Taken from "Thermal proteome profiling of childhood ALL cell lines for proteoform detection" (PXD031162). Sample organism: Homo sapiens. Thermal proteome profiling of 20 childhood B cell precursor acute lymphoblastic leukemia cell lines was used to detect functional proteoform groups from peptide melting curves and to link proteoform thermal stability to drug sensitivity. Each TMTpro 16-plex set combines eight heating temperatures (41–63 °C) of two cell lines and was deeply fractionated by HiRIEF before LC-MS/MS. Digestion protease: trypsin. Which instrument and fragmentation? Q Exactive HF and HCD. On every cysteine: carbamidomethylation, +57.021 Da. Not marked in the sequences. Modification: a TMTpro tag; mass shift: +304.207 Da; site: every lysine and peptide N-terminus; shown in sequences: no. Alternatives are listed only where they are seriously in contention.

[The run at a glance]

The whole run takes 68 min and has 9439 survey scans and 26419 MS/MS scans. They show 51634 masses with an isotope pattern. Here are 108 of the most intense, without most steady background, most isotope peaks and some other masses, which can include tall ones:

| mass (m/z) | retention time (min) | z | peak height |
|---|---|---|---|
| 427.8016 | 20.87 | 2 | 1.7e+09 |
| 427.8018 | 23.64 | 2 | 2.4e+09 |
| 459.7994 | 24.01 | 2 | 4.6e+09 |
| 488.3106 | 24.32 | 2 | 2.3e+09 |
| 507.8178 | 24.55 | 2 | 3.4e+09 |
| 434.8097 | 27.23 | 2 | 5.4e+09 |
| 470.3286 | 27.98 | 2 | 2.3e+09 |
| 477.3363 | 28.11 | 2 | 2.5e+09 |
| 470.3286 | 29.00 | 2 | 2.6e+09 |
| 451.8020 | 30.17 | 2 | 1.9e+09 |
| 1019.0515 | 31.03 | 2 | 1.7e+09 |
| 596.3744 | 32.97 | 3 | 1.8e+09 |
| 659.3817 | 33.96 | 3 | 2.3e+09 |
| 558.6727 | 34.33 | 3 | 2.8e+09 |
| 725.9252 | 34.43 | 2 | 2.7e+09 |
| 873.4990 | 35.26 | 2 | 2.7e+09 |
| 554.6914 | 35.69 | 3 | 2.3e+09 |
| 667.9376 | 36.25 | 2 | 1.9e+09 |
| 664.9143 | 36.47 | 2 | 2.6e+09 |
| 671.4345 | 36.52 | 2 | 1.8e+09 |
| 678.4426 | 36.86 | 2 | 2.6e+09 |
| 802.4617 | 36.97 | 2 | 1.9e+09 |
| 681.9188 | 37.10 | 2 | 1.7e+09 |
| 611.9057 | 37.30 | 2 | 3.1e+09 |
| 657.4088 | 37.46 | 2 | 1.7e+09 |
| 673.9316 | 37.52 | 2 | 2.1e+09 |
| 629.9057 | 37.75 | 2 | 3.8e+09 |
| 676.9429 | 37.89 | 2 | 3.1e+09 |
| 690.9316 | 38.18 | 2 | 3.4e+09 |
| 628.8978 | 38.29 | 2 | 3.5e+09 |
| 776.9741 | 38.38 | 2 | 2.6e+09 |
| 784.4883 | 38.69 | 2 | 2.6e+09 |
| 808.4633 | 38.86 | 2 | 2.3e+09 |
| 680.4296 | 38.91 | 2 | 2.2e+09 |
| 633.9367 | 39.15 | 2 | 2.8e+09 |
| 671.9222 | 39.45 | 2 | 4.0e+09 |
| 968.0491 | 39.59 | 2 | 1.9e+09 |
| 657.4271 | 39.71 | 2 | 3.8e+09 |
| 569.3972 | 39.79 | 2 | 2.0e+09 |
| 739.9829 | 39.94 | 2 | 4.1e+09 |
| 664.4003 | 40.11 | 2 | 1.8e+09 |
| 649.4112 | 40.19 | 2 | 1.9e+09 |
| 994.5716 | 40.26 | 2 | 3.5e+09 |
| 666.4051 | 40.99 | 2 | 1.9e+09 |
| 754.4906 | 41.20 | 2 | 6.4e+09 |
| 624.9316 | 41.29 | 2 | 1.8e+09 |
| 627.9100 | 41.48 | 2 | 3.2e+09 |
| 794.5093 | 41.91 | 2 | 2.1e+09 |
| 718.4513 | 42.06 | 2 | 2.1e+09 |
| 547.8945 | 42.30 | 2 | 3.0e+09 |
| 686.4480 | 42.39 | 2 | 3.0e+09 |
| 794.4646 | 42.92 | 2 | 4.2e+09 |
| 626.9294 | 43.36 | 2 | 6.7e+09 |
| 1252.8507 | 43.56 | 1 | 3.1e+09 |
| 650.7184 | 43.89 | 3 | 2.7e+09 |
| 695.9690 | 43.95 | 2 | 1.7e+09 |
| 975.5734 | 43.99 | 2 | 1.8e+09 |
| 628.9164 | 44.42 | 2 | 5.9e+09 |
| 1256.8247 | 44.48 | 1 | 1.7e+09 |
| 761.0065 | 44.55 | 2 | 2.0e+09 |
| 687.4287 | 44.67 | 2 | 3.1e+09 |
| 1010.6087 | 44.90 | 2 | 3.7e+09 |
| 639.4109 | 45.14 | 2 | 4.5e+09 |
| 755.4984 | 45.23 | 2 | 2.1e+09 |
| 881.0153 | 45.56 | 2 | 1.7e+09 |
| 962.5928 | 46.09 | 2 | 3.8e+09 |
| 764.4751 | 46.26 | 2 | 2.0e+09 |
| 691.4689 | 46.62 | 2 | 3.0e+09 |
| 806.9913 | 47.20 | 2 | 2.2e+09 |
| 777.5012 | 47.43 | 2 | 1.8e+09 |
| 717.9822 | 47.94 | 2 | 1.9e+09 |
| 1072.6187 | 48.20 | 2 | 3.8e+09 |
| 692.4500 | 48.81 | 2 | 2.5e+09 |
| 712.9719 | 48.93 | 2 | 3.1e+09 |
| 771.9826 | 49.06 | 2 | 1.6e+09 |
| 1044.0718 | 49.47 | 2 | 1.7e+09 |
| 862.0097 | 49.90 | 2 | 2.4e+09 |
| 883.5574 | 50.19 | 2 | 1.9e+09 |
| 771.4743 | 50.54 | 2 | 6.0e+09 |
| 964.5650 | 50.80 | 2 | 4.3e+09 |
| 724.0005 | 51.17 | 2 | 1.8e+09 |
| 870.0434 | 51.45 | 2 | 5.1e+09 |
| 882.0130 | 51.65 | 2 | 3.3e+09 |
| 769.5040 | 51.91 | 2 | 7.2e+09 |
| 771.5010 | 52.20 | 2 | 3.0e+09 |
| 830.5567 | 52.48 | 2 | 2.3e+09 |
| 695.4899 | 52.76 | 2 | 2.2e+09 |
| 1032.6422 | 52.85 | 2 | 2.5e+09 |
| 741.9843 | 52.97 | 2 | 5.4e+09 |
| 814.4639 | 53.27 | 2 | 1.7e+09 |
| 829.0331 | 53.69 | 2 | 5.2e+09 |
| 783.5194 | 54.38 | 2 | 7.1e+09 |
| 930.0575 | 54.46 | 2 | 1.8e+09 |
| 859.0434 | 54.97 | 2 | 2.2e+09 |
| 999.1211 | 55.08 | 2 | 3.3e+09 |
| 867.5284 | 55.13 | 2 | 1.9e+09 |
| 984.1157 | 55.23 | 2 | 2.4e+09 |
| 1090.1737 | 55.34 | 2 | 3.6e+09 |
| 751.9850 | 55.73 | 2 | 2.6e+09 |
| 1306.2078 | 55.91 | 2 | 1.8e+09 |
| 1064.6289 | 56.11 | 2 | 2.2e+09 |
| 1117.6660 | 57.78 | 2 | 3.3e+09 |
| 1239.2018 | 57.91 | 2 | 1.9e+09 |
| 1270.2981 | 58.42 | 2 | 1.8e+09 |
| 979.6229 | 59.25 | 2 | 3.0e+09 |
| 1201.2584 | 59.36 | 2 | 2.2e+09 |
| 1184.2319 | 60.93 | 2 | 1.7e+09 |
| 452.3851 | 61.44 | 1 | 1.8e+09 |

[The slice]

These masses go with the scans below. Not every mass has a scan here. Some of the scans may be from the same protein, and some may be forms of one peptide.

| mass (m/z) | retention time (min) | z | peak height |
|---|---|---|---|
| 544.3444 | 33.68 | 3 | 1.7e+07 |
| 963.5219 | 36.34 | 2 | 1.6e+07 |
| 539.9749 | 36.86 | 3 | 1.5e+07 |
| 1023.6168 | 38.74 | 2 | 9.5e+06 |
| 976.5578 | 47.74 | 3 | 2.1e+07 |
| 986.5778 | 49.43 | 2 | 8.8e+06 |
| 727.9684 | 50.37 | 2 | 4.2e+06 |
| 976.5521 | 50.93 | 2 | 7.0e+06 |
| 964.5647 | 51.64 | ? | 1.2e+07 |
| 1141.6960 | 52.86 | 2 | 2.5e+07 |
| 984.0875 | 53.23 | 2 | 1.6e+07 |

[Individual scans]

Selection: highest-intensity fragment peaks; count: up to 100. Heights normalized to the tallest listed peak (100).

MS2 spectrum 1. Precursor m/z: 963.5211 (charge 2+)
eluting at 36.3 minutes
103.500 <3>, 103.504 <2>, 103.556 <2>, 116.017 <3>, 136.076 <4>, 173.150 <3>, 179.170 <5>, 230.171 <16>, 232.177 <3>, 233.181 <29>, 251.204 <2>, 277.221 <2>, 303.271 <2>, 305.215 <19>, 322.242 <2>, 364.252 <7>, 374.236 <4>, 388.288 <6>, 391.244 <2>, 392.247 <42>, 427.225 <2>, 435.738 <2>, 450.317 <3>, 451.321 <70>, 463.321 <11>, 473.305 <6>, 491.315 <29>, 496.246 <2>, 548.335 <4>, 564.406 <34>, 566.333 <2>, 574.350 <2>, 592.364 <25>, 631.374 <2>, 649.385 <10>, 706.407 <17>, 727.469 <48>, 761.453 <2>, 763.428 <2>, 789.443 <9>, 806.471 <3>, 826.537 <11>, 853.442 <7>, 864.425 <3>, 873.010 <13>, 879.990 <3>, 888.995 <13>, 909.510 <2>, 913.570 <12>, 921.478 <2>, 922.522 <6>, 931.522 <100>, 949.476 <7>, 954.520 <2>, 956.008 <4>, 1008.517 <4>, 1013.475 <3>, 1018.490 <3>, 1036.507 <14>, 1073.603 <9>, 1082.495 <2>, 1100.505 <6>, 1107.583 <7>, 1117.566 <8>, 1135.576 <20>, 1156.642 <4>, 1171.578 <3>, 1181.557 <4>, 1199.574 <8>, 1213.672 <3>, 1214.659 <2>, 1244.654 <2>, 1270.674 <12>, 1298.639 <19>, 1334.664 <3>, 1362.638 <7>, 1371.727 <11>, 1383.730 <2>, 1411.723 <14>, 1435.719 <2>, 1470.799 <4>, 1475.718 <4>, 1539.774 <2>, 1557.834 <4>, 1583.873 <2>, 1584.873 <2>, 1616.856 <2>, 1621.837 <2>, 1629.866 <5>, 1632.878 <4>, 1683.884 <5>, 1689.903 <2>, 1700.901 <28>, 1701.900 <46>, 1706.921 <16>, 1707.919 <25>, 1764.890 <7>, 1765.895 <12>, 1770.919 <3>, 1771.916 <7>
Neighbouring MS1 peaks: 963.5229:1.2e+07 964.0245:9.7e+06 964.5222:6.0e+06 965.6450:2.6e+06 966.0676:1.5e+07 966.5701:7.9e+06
Peak labels:
136.08	imm. Y
305.22	cleaved tag
364.25	a1
392.25	b1
451.32	y1
463.32	a2
473.31	b2-H2O
491.32	b2
564.41	y2
574.35	b3-H2O
592.36	b3
631.37	b4-H2O
649.39	b4
706.41	b5
727.47	y3
789.44	b6-CH4SO
826.54	y4
853.44	b6
913.57	y5
931.52	precursor-CH4SO++
949.48	b7-CH4SO
954.52	precursor-H2O++
1013.48	b7
1036.51	b8-CH4SO
1073.60	y6
1082.50	b8-H2O
1100.51	b8
1135.58	b9-CH4SO
1156.64	y7-CH4SO
1171.58	a9
1181.56	b9-H2O
1199.57	b9
1270.67	y9-CH4SO
1298.64	b10-CH4SO
1362.64	b10
1371.73	y10-CH4SO
1411.72	b11-CH4SO
1435.72	y10
1470.80	y11-CH4SO
1475.72	b11
Likeliest peptide: SVTGGM[Oxidation]CSVYLK
Probability correct: 99%
Protein: Transcription elongation factor SPT5 (SUPT5H, O00267)

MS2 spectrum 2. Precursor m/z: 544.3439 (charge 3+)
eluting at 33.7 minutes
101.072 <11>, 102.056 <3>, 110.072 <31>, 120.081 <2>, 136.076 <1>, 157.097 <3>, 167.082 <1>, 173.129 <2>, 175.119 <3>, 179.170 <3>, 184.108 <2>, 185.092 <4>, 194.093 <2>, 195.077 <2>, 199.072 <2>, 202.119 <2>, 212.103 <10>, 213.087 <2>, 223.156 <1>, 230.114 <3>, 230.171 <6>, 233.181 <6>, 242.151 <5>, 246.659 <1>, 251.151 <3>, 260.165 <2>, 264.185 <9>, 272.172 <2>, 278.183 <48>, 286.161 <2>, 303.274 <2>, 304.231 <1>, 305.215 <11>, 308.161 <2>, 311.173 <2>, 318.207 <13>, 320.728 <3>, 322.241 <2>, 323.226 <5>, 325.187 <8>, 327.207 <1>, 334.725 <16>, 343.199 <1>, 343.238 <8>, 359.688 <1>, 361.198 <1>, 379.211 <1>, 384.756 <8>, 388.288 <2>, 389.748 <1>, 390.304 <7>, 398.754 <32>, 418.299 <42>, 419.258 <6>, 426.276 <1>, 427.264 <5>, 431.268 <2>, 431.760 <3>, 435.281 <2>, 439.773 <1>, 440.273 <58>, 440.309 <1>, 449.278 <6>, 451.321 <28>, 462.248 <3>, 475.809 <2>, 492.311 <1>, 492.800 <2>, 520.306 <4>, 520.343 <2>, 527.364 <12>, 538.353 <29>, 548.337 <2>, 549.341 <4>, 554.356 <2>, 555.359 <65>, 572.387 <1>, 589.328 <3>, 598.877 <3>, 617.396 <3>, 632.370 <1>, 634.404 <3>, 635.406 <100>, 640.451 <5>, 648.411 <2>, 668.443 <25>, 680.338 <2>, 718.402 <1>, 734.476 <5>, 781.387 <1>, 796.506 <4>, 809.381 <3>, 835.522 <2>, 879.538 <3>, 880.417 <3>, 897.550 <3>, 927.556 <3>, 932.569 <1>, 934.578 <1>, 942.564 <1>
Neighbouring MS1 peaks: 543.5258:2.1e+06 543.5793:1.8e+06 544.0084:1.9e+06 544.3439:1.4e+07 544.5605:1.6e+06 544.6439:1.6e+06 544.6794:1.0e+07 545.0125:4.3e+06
Peak labels:
101.07	imm. Q
110.07	imm. H
157.10	internal PS-CO
167.08	internal PS-H2O
185.09	internal PS
202.12	internal QT-CO
212.10	internal QT-H2O
223.16	internal HL-CO
230.11	internal QT
242.15	internal LQ
251.15	internal HL
278.18	b2++
305.22	cleaved tag
318.21	y3++
325.19	internal LQT-H2O
334.73	b3++
343.20	internal LQT
379.21	internal HLQ
389.75	b4-H2O++
390.30	a1
398.75	b4++
418.30	b1
440.27	b5-H2O++
449.28	b5++
451.32	y1
520.34	y2-H2O
527.36	a2
538.35	y2
555.36	b2
617.40	y3-H2O
635.41	y3
640.45	a3
668.44	b3
734.48	y4
796.51	b4
835.52	y5
879.54	b5-H2O
897.55	b5
Likeliest peptide: LHLQTVPSK
Probability correct: 99%
Protein: Small ribosomal subunit protein uS3m (MRPS24, Q96EL2)

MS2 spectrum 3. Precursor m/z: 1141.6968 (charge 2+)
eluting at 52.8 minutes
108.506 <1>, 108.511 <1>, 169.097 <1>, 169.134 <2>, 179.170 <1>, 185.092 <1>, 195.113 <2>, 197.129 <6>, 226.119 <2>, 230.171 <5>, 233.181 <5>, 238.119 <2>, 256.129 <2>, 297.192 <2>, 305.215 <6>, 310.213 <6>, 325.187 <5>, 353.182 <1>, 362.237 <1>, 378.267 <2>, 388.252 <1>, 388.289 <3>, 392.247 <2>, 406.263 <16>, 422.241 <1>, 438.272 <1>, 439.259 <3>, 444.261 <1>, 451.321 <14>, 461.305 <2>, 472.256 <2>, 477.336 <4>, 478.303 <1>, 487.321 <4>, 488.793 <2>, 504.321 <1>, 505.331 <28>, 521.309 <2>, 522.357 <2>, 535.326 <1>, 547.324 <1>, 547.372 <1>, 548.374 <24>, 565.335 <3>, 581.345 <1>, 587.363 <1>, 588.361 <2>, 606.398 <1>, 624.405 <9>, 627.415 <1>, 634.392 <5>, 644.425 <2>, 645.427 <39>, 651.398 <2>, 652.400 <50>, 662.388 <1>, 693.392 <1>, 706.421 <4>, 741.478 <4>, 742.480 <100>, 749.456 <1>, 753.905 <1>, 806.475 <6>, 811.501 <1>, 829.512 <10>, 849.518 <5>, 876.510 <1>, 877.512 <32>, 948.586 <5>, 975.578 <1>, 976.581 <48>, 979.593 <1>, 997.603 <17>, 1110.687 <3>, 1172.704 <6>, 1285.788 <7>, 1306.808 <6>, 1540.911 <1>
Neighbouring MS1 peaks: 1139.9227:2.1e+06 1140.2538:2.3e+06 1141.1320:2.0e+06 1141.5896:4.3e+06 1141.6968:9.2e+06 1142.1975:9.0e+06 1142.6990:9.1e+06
Peak labels:
169.10	internal PA
169.13	internal VP-CO
185.09	internal SP
195.11	internal PP
197.13	internal VP
226.12	internal PGA
238.12	internal PAS-H2O
256.13	internal PAS
305.22	cleaved tag
310.21	internal PVL
325.19	internal PGAV
353.18	internal PASP
378.27	a1
406.26	b1
422.24	internal PGAVP
451.32	y1
477.34	a2
478.30	internal PVLPA
487.32	b2-H2O
505.33	b2
521.31	internal PGAVPV
548.37	y2
565.34	internal PVLPAS
624.41	a3
627.42	y3-H2O
634.39	b3-H2O
645.43	y3
652.40	b3
742.48	y4
749.46	b4
806.48	b5
811.50	y5-H2O
829.51	y5
849.52	a6
877.51	b6
948.59	a7
976.58	b7
979.59	y7-H2O
997.60	y7
1110.69	y8
1172.70	b9
1285.79	b10
1306.81	y10
1540.91	b13
Likeliest peptide: TVFPGAVPVLPASPPPK
Probability correct: 99%
Protein: Epidermal growth factor receptor substrate 15-like 1 (EPS15L1, Q9UBC2)

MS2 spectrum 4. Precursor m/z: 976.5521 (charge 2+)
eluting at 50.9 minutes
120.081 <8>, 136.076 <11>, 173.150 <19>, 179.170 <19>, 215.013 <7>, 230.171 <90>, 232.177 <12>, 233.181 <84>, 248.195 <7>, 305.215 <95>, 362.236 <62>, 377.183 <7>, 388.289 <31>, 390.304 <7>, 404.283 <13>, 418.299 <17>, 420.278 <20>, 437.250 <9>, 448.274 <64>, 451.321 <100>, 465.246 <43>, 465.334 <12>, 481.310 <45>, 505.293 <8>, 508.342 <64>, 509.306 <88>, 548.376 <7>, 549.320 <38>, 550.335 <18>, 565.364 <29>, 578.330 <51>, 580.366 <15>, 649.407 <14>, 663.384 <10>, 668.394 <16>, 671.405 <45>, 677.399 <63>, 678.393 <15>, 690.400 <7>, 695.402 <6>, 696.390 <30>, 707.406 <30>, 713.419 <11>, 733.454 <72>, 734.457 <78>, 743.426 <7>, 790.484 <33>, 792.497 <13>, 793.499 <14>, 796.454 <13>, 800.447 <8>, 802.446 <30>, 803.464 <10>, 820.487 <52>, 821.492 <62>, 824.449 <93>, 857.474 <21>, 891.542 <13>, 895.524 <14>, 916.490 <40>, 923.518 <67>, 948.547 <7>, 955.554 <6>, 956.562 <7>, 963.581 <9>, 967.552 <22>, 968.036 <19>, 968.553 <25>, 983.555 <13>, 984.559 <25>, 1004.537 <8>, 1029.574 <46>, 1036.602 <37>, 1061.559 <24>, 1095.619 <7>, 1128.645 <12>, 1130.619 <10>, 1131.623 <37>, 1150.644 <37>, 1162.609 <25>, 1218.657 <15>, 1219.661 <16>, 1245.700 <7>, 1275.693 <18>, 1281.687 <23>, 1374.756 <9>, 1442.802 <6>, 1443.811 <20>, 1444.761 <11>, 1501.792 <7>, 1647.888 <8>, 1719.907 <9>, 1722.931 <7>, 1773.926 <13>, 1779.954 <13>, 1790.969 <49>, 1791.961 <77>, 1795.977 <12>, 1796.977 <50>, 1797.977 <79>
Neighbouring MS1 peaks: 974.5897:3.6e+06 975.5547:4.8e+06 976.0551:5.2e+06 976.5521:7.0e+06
Peak labels:
120.08	imm. F
136.08	imm. Y
305.22	cleaved tag
377.18	internal TFQ
420.28	a1
448.27	b1
451.32	y1
508.34	y2
549.32	b2
668.39	a3
671.41	y3
696.39	b3
796.45	a4
802.45	y4
824.45	b4
895.52	a5
916.49	y5
923.52	b5
968.04	precursor-NH3++
1029.57	y6
1036.60	b6
1128.65	y7
1150.64	b7
1281.69	b8
1444.76	b9
Likeliest peptide: E[Methyl]TFQVLNMYGK
Probability correct: 90%
Protein: Transcription elongation factor SPT5 (SUPT5H, O00267)

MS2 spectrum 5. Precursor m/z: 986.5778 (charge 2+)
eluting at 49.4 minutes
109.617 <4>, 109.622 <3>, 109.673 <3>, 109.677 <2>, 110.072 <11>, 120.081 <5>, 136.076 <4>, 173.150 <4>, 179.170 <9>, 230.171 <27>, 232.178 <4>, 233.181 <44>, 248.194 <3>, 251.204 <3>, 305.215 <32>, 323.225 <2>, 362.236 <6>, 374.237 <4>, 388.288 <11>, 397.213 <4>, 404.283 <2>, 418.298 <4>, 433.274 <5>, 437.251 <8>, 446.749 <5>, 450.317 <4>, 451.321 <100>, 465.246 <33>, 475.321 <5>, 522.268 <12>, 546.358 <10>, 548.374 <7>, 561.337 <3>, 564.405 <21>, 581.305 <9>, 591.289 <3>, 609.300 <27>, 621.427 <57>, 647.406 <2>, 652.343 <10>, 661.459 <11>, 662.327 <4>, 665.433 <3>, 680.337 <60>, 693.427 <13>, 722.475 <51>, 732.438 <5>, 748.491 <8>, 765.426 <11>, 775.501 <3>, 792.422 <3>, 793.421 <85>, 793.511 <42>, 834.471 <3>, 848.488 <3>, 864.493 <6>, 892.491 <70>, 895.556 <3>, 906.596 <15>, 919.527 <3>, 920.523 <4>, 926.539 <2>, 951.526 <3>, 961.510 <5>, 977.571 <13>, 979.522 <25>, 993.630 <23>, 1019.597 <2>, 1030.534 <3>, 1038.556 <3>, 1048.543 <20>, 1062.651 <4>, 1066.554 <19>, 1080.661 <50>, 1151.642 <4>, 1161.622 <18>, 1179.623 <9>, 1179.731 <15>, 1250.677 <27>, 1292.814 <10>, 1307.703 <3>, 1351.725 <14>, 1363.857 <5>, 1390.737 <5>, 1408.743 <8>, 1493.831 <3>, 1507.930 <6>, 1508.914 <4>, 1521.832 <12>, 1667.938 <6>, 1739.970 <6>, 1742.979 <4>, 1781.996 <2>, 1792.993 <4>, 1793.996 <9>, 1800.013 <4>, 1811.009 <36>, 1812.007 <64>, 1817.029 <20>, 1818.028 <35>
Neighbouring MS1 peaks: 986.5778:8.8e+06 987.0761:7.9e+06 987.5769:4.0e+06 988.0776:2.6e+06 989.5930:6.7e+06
Peak labels:
305.22	cleaved tag
437.25	a1
451.32	y1
465.25	b1
522.27	b2
564.41	y2
581.31	a3
591.29	b3-H2O
609.30	b3
621.43	y3
652.34	a4
662.33	b4-H2O
680.34	b4
722.48	y4
765.43	a5
775.50	y5-H2O
793.42	b5
793.51	y5
864.49	a6
892.49	b6
906.60	y6
951.53	a7
961.51	b7-H2O
977.57	precursor-H2O++
979.52	b7
993.63	y7
1038.56	a8
1048.54	b8-H2O
1062.65	y8-H2O
1066.55	b8
1080.66	y8
1161.62	b9-H2O
1179.73	y9
1250.68	b10
1292.81	y10
1351.73	b11
1363.86	y11
1390.74	b12-H2O
1408.74	b12
1493.83	a13
1521.83	b13
Likeliest peptide: CGSALVSSLATGLK
Probability correct: 99%
Protein: CWF19-like protein 1 (CWF19L1, Q69YN2)

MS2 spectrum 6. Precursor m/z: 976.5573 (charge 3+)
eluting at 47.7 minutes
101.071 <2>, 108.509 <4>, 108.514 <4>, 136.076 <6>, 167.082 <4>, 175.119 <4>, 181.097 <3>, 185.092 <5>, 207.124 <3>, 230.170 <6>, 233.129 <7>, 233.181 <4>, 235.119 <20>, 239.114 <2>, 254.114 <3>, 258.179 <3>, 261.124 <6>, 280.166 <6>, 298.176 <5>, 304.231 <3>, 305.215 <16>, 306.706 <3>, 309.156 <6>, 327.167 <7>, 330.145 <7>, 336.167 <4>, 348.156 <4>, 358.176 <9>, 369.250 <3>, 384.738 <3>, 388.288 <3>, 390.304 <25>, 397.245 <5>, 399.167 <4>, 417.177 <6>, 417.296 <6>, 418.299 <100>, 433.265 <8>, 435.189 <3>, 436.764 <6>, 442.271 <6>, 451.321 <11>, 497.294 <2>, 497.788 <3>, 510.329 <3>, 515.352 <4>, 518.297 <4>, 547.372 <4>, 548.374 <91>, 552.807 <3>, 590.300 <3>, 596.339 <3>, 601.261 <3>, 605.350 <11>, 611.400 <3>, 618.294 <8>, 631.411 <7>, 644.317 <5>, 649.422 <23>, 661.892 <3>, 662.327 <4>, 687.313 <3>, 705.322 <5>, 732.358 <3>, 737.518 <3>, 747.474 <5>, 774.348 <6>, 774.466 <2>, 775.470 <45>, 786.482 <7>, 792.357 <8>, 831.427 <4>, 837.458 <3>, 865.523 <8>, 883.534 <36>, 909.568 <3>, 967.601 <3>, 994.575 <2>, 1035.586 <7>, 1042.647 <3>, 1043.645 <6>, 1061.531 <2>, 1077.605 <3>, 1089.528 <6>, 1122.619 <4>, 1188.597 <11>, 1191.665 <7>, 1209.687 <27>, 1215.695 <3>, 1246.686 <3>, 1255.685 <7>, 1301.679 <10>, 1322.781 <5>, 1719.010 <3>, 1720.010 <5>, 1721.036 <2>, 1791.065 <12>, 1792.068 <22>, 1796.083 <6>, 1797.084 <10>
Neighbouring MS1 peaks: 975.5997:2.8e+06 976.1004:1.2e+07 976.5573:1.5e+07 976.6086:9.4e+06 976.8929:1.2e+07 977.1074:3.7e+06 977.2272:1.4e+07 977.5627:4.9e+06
Peak labels:
101.07	imm. Q
136.08	imm. Y
167.08	internal SP-H2O
185.09	internal SP
207.12	internal PH-CO
233.13	internal PY-CO
235.12	internal PH
239.11	internal HT
261.12	internal PY
280.17	internal PSL-H2O
298.18	internal PSL
305.22	cleaved tag
309.16	internal PTQ-H2O
327.17	internal PTQ
330.15	internal PYS-H2O
336.17	internal PHT
348.16	internal PYS
358.18	internal PPY
384.74	y4-H2O++
390.30	a1
397.25	internal PSLV
418.30	b1
433.27	y5-H2O++
435.19	internal PYSS
442.27	y5++
451.32	y1
497.29	y6-H2O++
497.79	y6-NH3++
510.33	internal PSLVL
515.35	b2
548.37	y2
596.34	y8-H2O++
605.35	y8++
618.29	internal PPYPY
631.41	y3-H2O
649.42	y3
661.89	y9++
662.33	internal PTQPHT
705.32	internal PPYPYS
747.47	a4
775.47	b4
786.48	y4
837.46	y20+++
865.52	y5-H2O
883.53	y5
994.58	y6-NH3
1035.59	b6
1122.62	b7
1209.69	y8
1246.69	y20-H2O++
1255.69	y20++
1322.78	y9
1719.01	y13
1720.01	y13 M+1
Likeliest peptide: LPPYPYSSPSLVLPTQPHTPK
Probability correct: 99%
Protein: CREB-regulated transcription coactivator 2 (CRTC2, Q53ET0)

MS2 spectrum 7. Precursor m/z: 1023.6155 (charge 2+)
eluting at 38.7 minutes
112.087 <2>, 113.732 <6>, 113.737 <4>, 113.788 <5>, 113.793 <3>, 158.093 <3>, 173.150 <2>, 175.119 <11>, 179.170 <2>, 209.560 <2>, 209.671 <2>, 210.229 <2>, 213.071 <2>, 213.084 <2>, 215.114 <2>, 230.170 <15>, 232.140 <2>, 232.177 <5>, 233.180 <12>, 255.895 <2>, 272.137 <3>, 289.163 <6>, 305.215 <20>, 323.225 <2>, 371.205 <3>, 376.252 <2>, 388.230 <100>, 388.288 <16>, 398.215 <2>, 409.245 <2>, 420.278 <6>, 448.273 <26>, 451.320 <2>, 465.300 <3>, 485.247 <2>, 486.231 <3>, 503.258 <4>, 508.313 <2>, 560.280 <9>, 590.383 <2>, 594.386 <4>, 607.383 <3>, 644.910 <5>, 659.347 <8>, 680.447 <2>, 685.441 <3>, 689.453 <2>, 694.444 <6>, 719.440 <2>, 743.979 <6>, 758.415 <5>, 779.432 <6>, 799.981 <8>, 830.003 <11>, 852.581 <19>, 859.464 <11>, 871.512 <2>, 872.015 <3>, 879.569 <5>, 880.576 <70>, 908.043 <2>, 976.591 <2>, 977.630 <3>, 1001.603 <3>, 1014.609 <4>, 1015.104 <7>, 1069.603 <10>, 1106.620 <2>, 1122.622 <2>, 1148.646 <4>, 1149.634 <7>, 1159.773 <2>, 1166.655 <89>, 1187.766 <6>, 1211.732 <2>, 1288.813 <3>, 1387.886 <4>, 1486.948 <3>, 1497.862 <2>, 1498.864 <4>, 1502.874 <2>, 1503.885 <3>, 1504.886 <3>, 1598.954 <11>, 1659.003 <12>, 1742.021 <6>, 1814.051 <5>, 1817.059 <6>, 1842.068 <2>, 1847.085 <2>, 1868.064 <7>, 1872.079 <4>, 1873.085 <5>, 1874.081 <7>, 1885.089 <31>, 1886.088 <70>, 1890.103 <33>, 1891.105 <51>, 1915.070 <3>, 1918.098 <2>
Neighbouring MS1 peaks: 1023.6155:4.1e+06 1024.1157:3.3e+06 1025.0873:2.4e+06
Peak labels:
112.09	imm. R-NH3
158.09	y1-NH3
175.12	y1
215.11	y2-NH3
232.14	y2
272.14	y3-NH3
289.16	y3
305.22	cleaved tag
371.21	y4-NH3
388.23	y4
409.25	internal PPIT
420.28	a1
448.27	b1
485.25	y5-H2O
486.23	y5-NH3
503.26	y5
508.31	internal PPITV
560.28	y6
607.38	internal PPITVV
659.35	y7
685.44	b7-H2O++
694.44	b7++
743.98	b8++
758.42	y8
799.98	y13++
830.00	b10++
852.58	a2
859.46	y9
880.58	b2
908.04	b12++
977.63	b3
1014.61	precursor-H2O++
1015.10	precursor-NH3++
1069.60	y11
1148.65	y12-H2O
1149.63	y12-NH3
1159.77	a5
1166.66	y12
1187.77	b5
1288.81	b6
1387.89	b7
1486.95	b8
1598.95	y13
1659.00	b10
Likeliest peptide: E[Methyl]KPPITVVGDVGGR
Probability correct: 90%
Protein: Phosphoribosyl pyrophosphate synthase-associated protein 1 (PRPSAP1, Q14558) (or a close relative)

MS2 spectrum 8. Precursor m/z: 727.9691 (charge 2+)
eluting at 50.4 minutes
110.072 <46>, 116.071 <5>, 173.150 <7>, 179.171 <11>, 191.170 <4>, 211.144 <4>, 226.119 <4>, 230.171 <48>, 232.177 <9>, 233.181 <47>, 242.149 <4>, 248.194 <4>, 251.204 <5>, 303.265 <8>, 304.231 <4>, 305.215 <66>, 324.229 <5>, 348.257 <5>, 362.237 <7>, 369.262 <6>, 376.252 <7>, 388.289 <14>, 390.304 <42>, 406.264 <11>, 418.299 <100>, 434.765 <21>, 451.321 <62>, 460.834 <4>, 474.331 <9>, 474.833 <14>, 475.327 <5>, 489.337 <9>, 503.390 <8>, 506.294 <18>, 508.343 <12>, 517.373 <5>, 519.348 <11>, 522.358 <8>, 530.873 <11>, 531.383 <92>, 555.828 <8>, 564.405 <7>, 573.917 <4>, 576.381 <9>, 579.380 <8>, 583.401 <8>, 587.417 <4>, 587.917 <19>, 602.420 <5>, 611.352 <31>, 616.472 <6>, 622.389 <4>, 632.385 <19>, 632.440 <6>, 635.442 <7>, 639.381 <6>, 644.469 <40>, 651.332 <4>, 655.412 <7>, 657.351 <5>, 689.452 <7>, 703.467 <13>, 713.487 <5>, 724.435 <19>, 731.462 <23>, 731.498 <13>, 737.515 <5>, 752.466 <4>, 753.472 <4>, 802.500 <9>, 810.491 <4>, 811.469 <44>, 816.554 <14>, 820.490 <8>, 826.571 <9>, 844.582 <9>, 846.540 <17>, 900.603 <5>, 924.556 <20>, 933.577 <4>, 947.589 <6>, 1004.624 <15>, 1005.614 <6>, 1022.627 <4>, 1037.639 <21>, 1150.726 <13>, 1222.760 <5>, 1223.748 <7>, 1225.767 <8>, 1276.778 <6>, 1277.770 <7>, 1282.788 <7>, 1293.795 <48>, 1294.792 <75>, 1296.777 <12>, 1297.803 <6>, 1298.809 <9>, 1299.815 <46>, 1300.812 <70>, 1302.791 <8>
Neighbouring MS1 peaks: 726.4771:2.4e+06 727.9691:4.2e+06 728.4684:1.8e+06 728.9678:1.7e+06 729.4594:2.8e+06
Peak labels:
305.22	cleaved tag
390.30	a1
418.30	b1
451.32	y1
503.39	a2
531.38	b2
611.35	y2
616.47	a3
644.47	b3
713.49	b4-H2O
724.44	y3
731.50	b4
811.47	y4
826.57	b5-H2O
844.58	b5
924.56	y5
1004.62	b6
1037.64	y6
Likeliest peptide: LLISLCK
Probability correct: 85%

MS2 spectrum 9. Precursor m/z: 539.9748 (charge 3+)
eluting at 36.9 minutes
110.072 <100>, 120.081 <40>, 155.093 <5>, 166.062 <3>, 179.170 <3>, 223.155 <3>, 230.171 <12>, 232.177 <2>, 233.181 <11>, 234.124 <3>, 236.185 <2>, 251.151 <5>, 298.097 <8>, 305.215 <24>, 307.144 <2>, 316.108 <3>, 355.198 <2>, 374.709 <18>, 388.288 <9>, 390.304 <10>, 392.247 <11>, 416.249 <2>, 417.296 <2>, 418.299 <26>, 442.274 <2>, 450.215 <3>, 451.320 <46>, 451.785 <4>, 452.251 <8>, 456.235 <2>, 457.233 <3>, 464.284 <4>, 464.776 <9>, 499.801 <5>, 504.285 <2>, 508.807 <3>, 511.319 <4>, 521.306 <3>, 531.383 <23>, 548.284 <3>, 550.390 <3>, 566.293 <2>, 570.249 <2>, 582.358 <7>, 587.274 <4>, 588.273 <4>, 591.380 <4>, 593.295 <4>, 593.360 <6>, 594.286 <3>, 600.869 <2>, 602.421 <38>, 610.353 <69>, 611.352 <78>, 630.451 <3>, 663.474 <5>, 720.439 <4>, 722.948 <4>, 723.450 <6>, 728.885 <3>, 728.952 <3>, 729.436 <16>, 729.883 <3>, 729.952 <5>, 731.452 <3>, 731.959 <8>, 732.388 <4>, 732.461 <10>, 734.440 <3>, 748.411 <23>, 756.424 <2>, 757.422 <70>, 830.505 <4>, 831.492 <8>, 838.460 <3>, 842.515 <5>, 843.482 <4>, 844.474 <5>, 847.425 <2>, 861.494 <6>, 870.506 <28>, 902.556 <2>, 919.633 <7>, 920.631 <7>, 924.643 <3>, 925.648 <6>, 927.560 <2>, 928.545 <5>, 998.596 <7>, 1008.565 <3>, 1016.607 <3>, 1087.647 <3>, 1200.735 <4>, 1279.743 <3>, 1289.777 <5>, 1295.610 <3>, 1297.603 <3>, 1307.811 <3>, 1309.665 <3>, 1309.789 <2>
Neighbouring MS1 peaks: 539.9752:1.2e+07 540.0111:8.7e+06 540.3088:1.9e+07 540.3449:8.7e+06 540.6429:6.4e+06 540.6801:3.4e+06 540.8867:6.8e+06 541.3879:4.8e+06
Peak labels:
110.07	imm. H
120.08	imm. F
223.16	internal LH-CO
251.15	internal LH
298.10	internal HC
305.22	cleaved tag
374.71	y3++
392.25	b1
451.32	y1
504.29	b6++
511.32	a2
521.31	b2-H2O
582.36	a3
610.35	b3
611.35	y2
748.41	y3
757.42	b4
842.52	a5
843.48	y4-H2O
844.47	y4-NH3
861.49	y4
870.51	b5
1008.57	y5
Likeliest peptide: SFAFLHCK
Probability correct: 99%
Protein: Transcription elongation factor SPT5 (SUPT5H, O00267)

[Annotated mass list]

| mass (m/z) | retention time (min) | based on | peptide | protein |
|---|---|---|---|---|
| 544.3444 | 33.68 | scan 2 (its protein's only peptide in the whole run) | LHLQTVPSK | MRPS24 (rests on one peptide) |
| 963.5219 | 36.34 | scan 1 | SVTGGM[Oxidation]CSVYLK | SUPT5H |
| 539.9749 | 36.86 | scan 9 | SFAFLHCK | SUPT5H |
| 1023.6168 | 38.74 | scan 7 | E[Methyl]KPPITVVGDVGGR | PRPSAP1 (or a close relative) |
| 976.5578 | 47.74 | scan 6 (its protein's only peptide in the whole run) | LPPYPYSSPSLVLPTQPHTPK | CRTC2 (rests on one peptide) |
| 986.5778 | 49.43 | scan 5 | CGSALVSSLATGLK | CWF19L1 |
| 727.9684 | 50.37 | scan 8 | LLISLCK | - |
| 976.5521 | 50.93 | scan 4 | E[Methyl]TFQVLNMYGK | SUPT5H |
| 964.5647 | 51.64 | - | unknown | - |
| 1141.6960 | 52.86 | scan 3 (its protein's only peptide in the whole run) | TVFPGAVPVLPASPPPK | EPS15L1 (rests on one peptide) |
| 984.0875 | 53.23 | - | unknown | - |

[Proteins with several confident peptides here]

- Scans 1, 4 and 9: 3 peptides of Transcription elongation factor SPT5 (SUPT5H, O00267). These scans cover residues 556-566, 620-627 and 1006-1017 of its 1087 residues.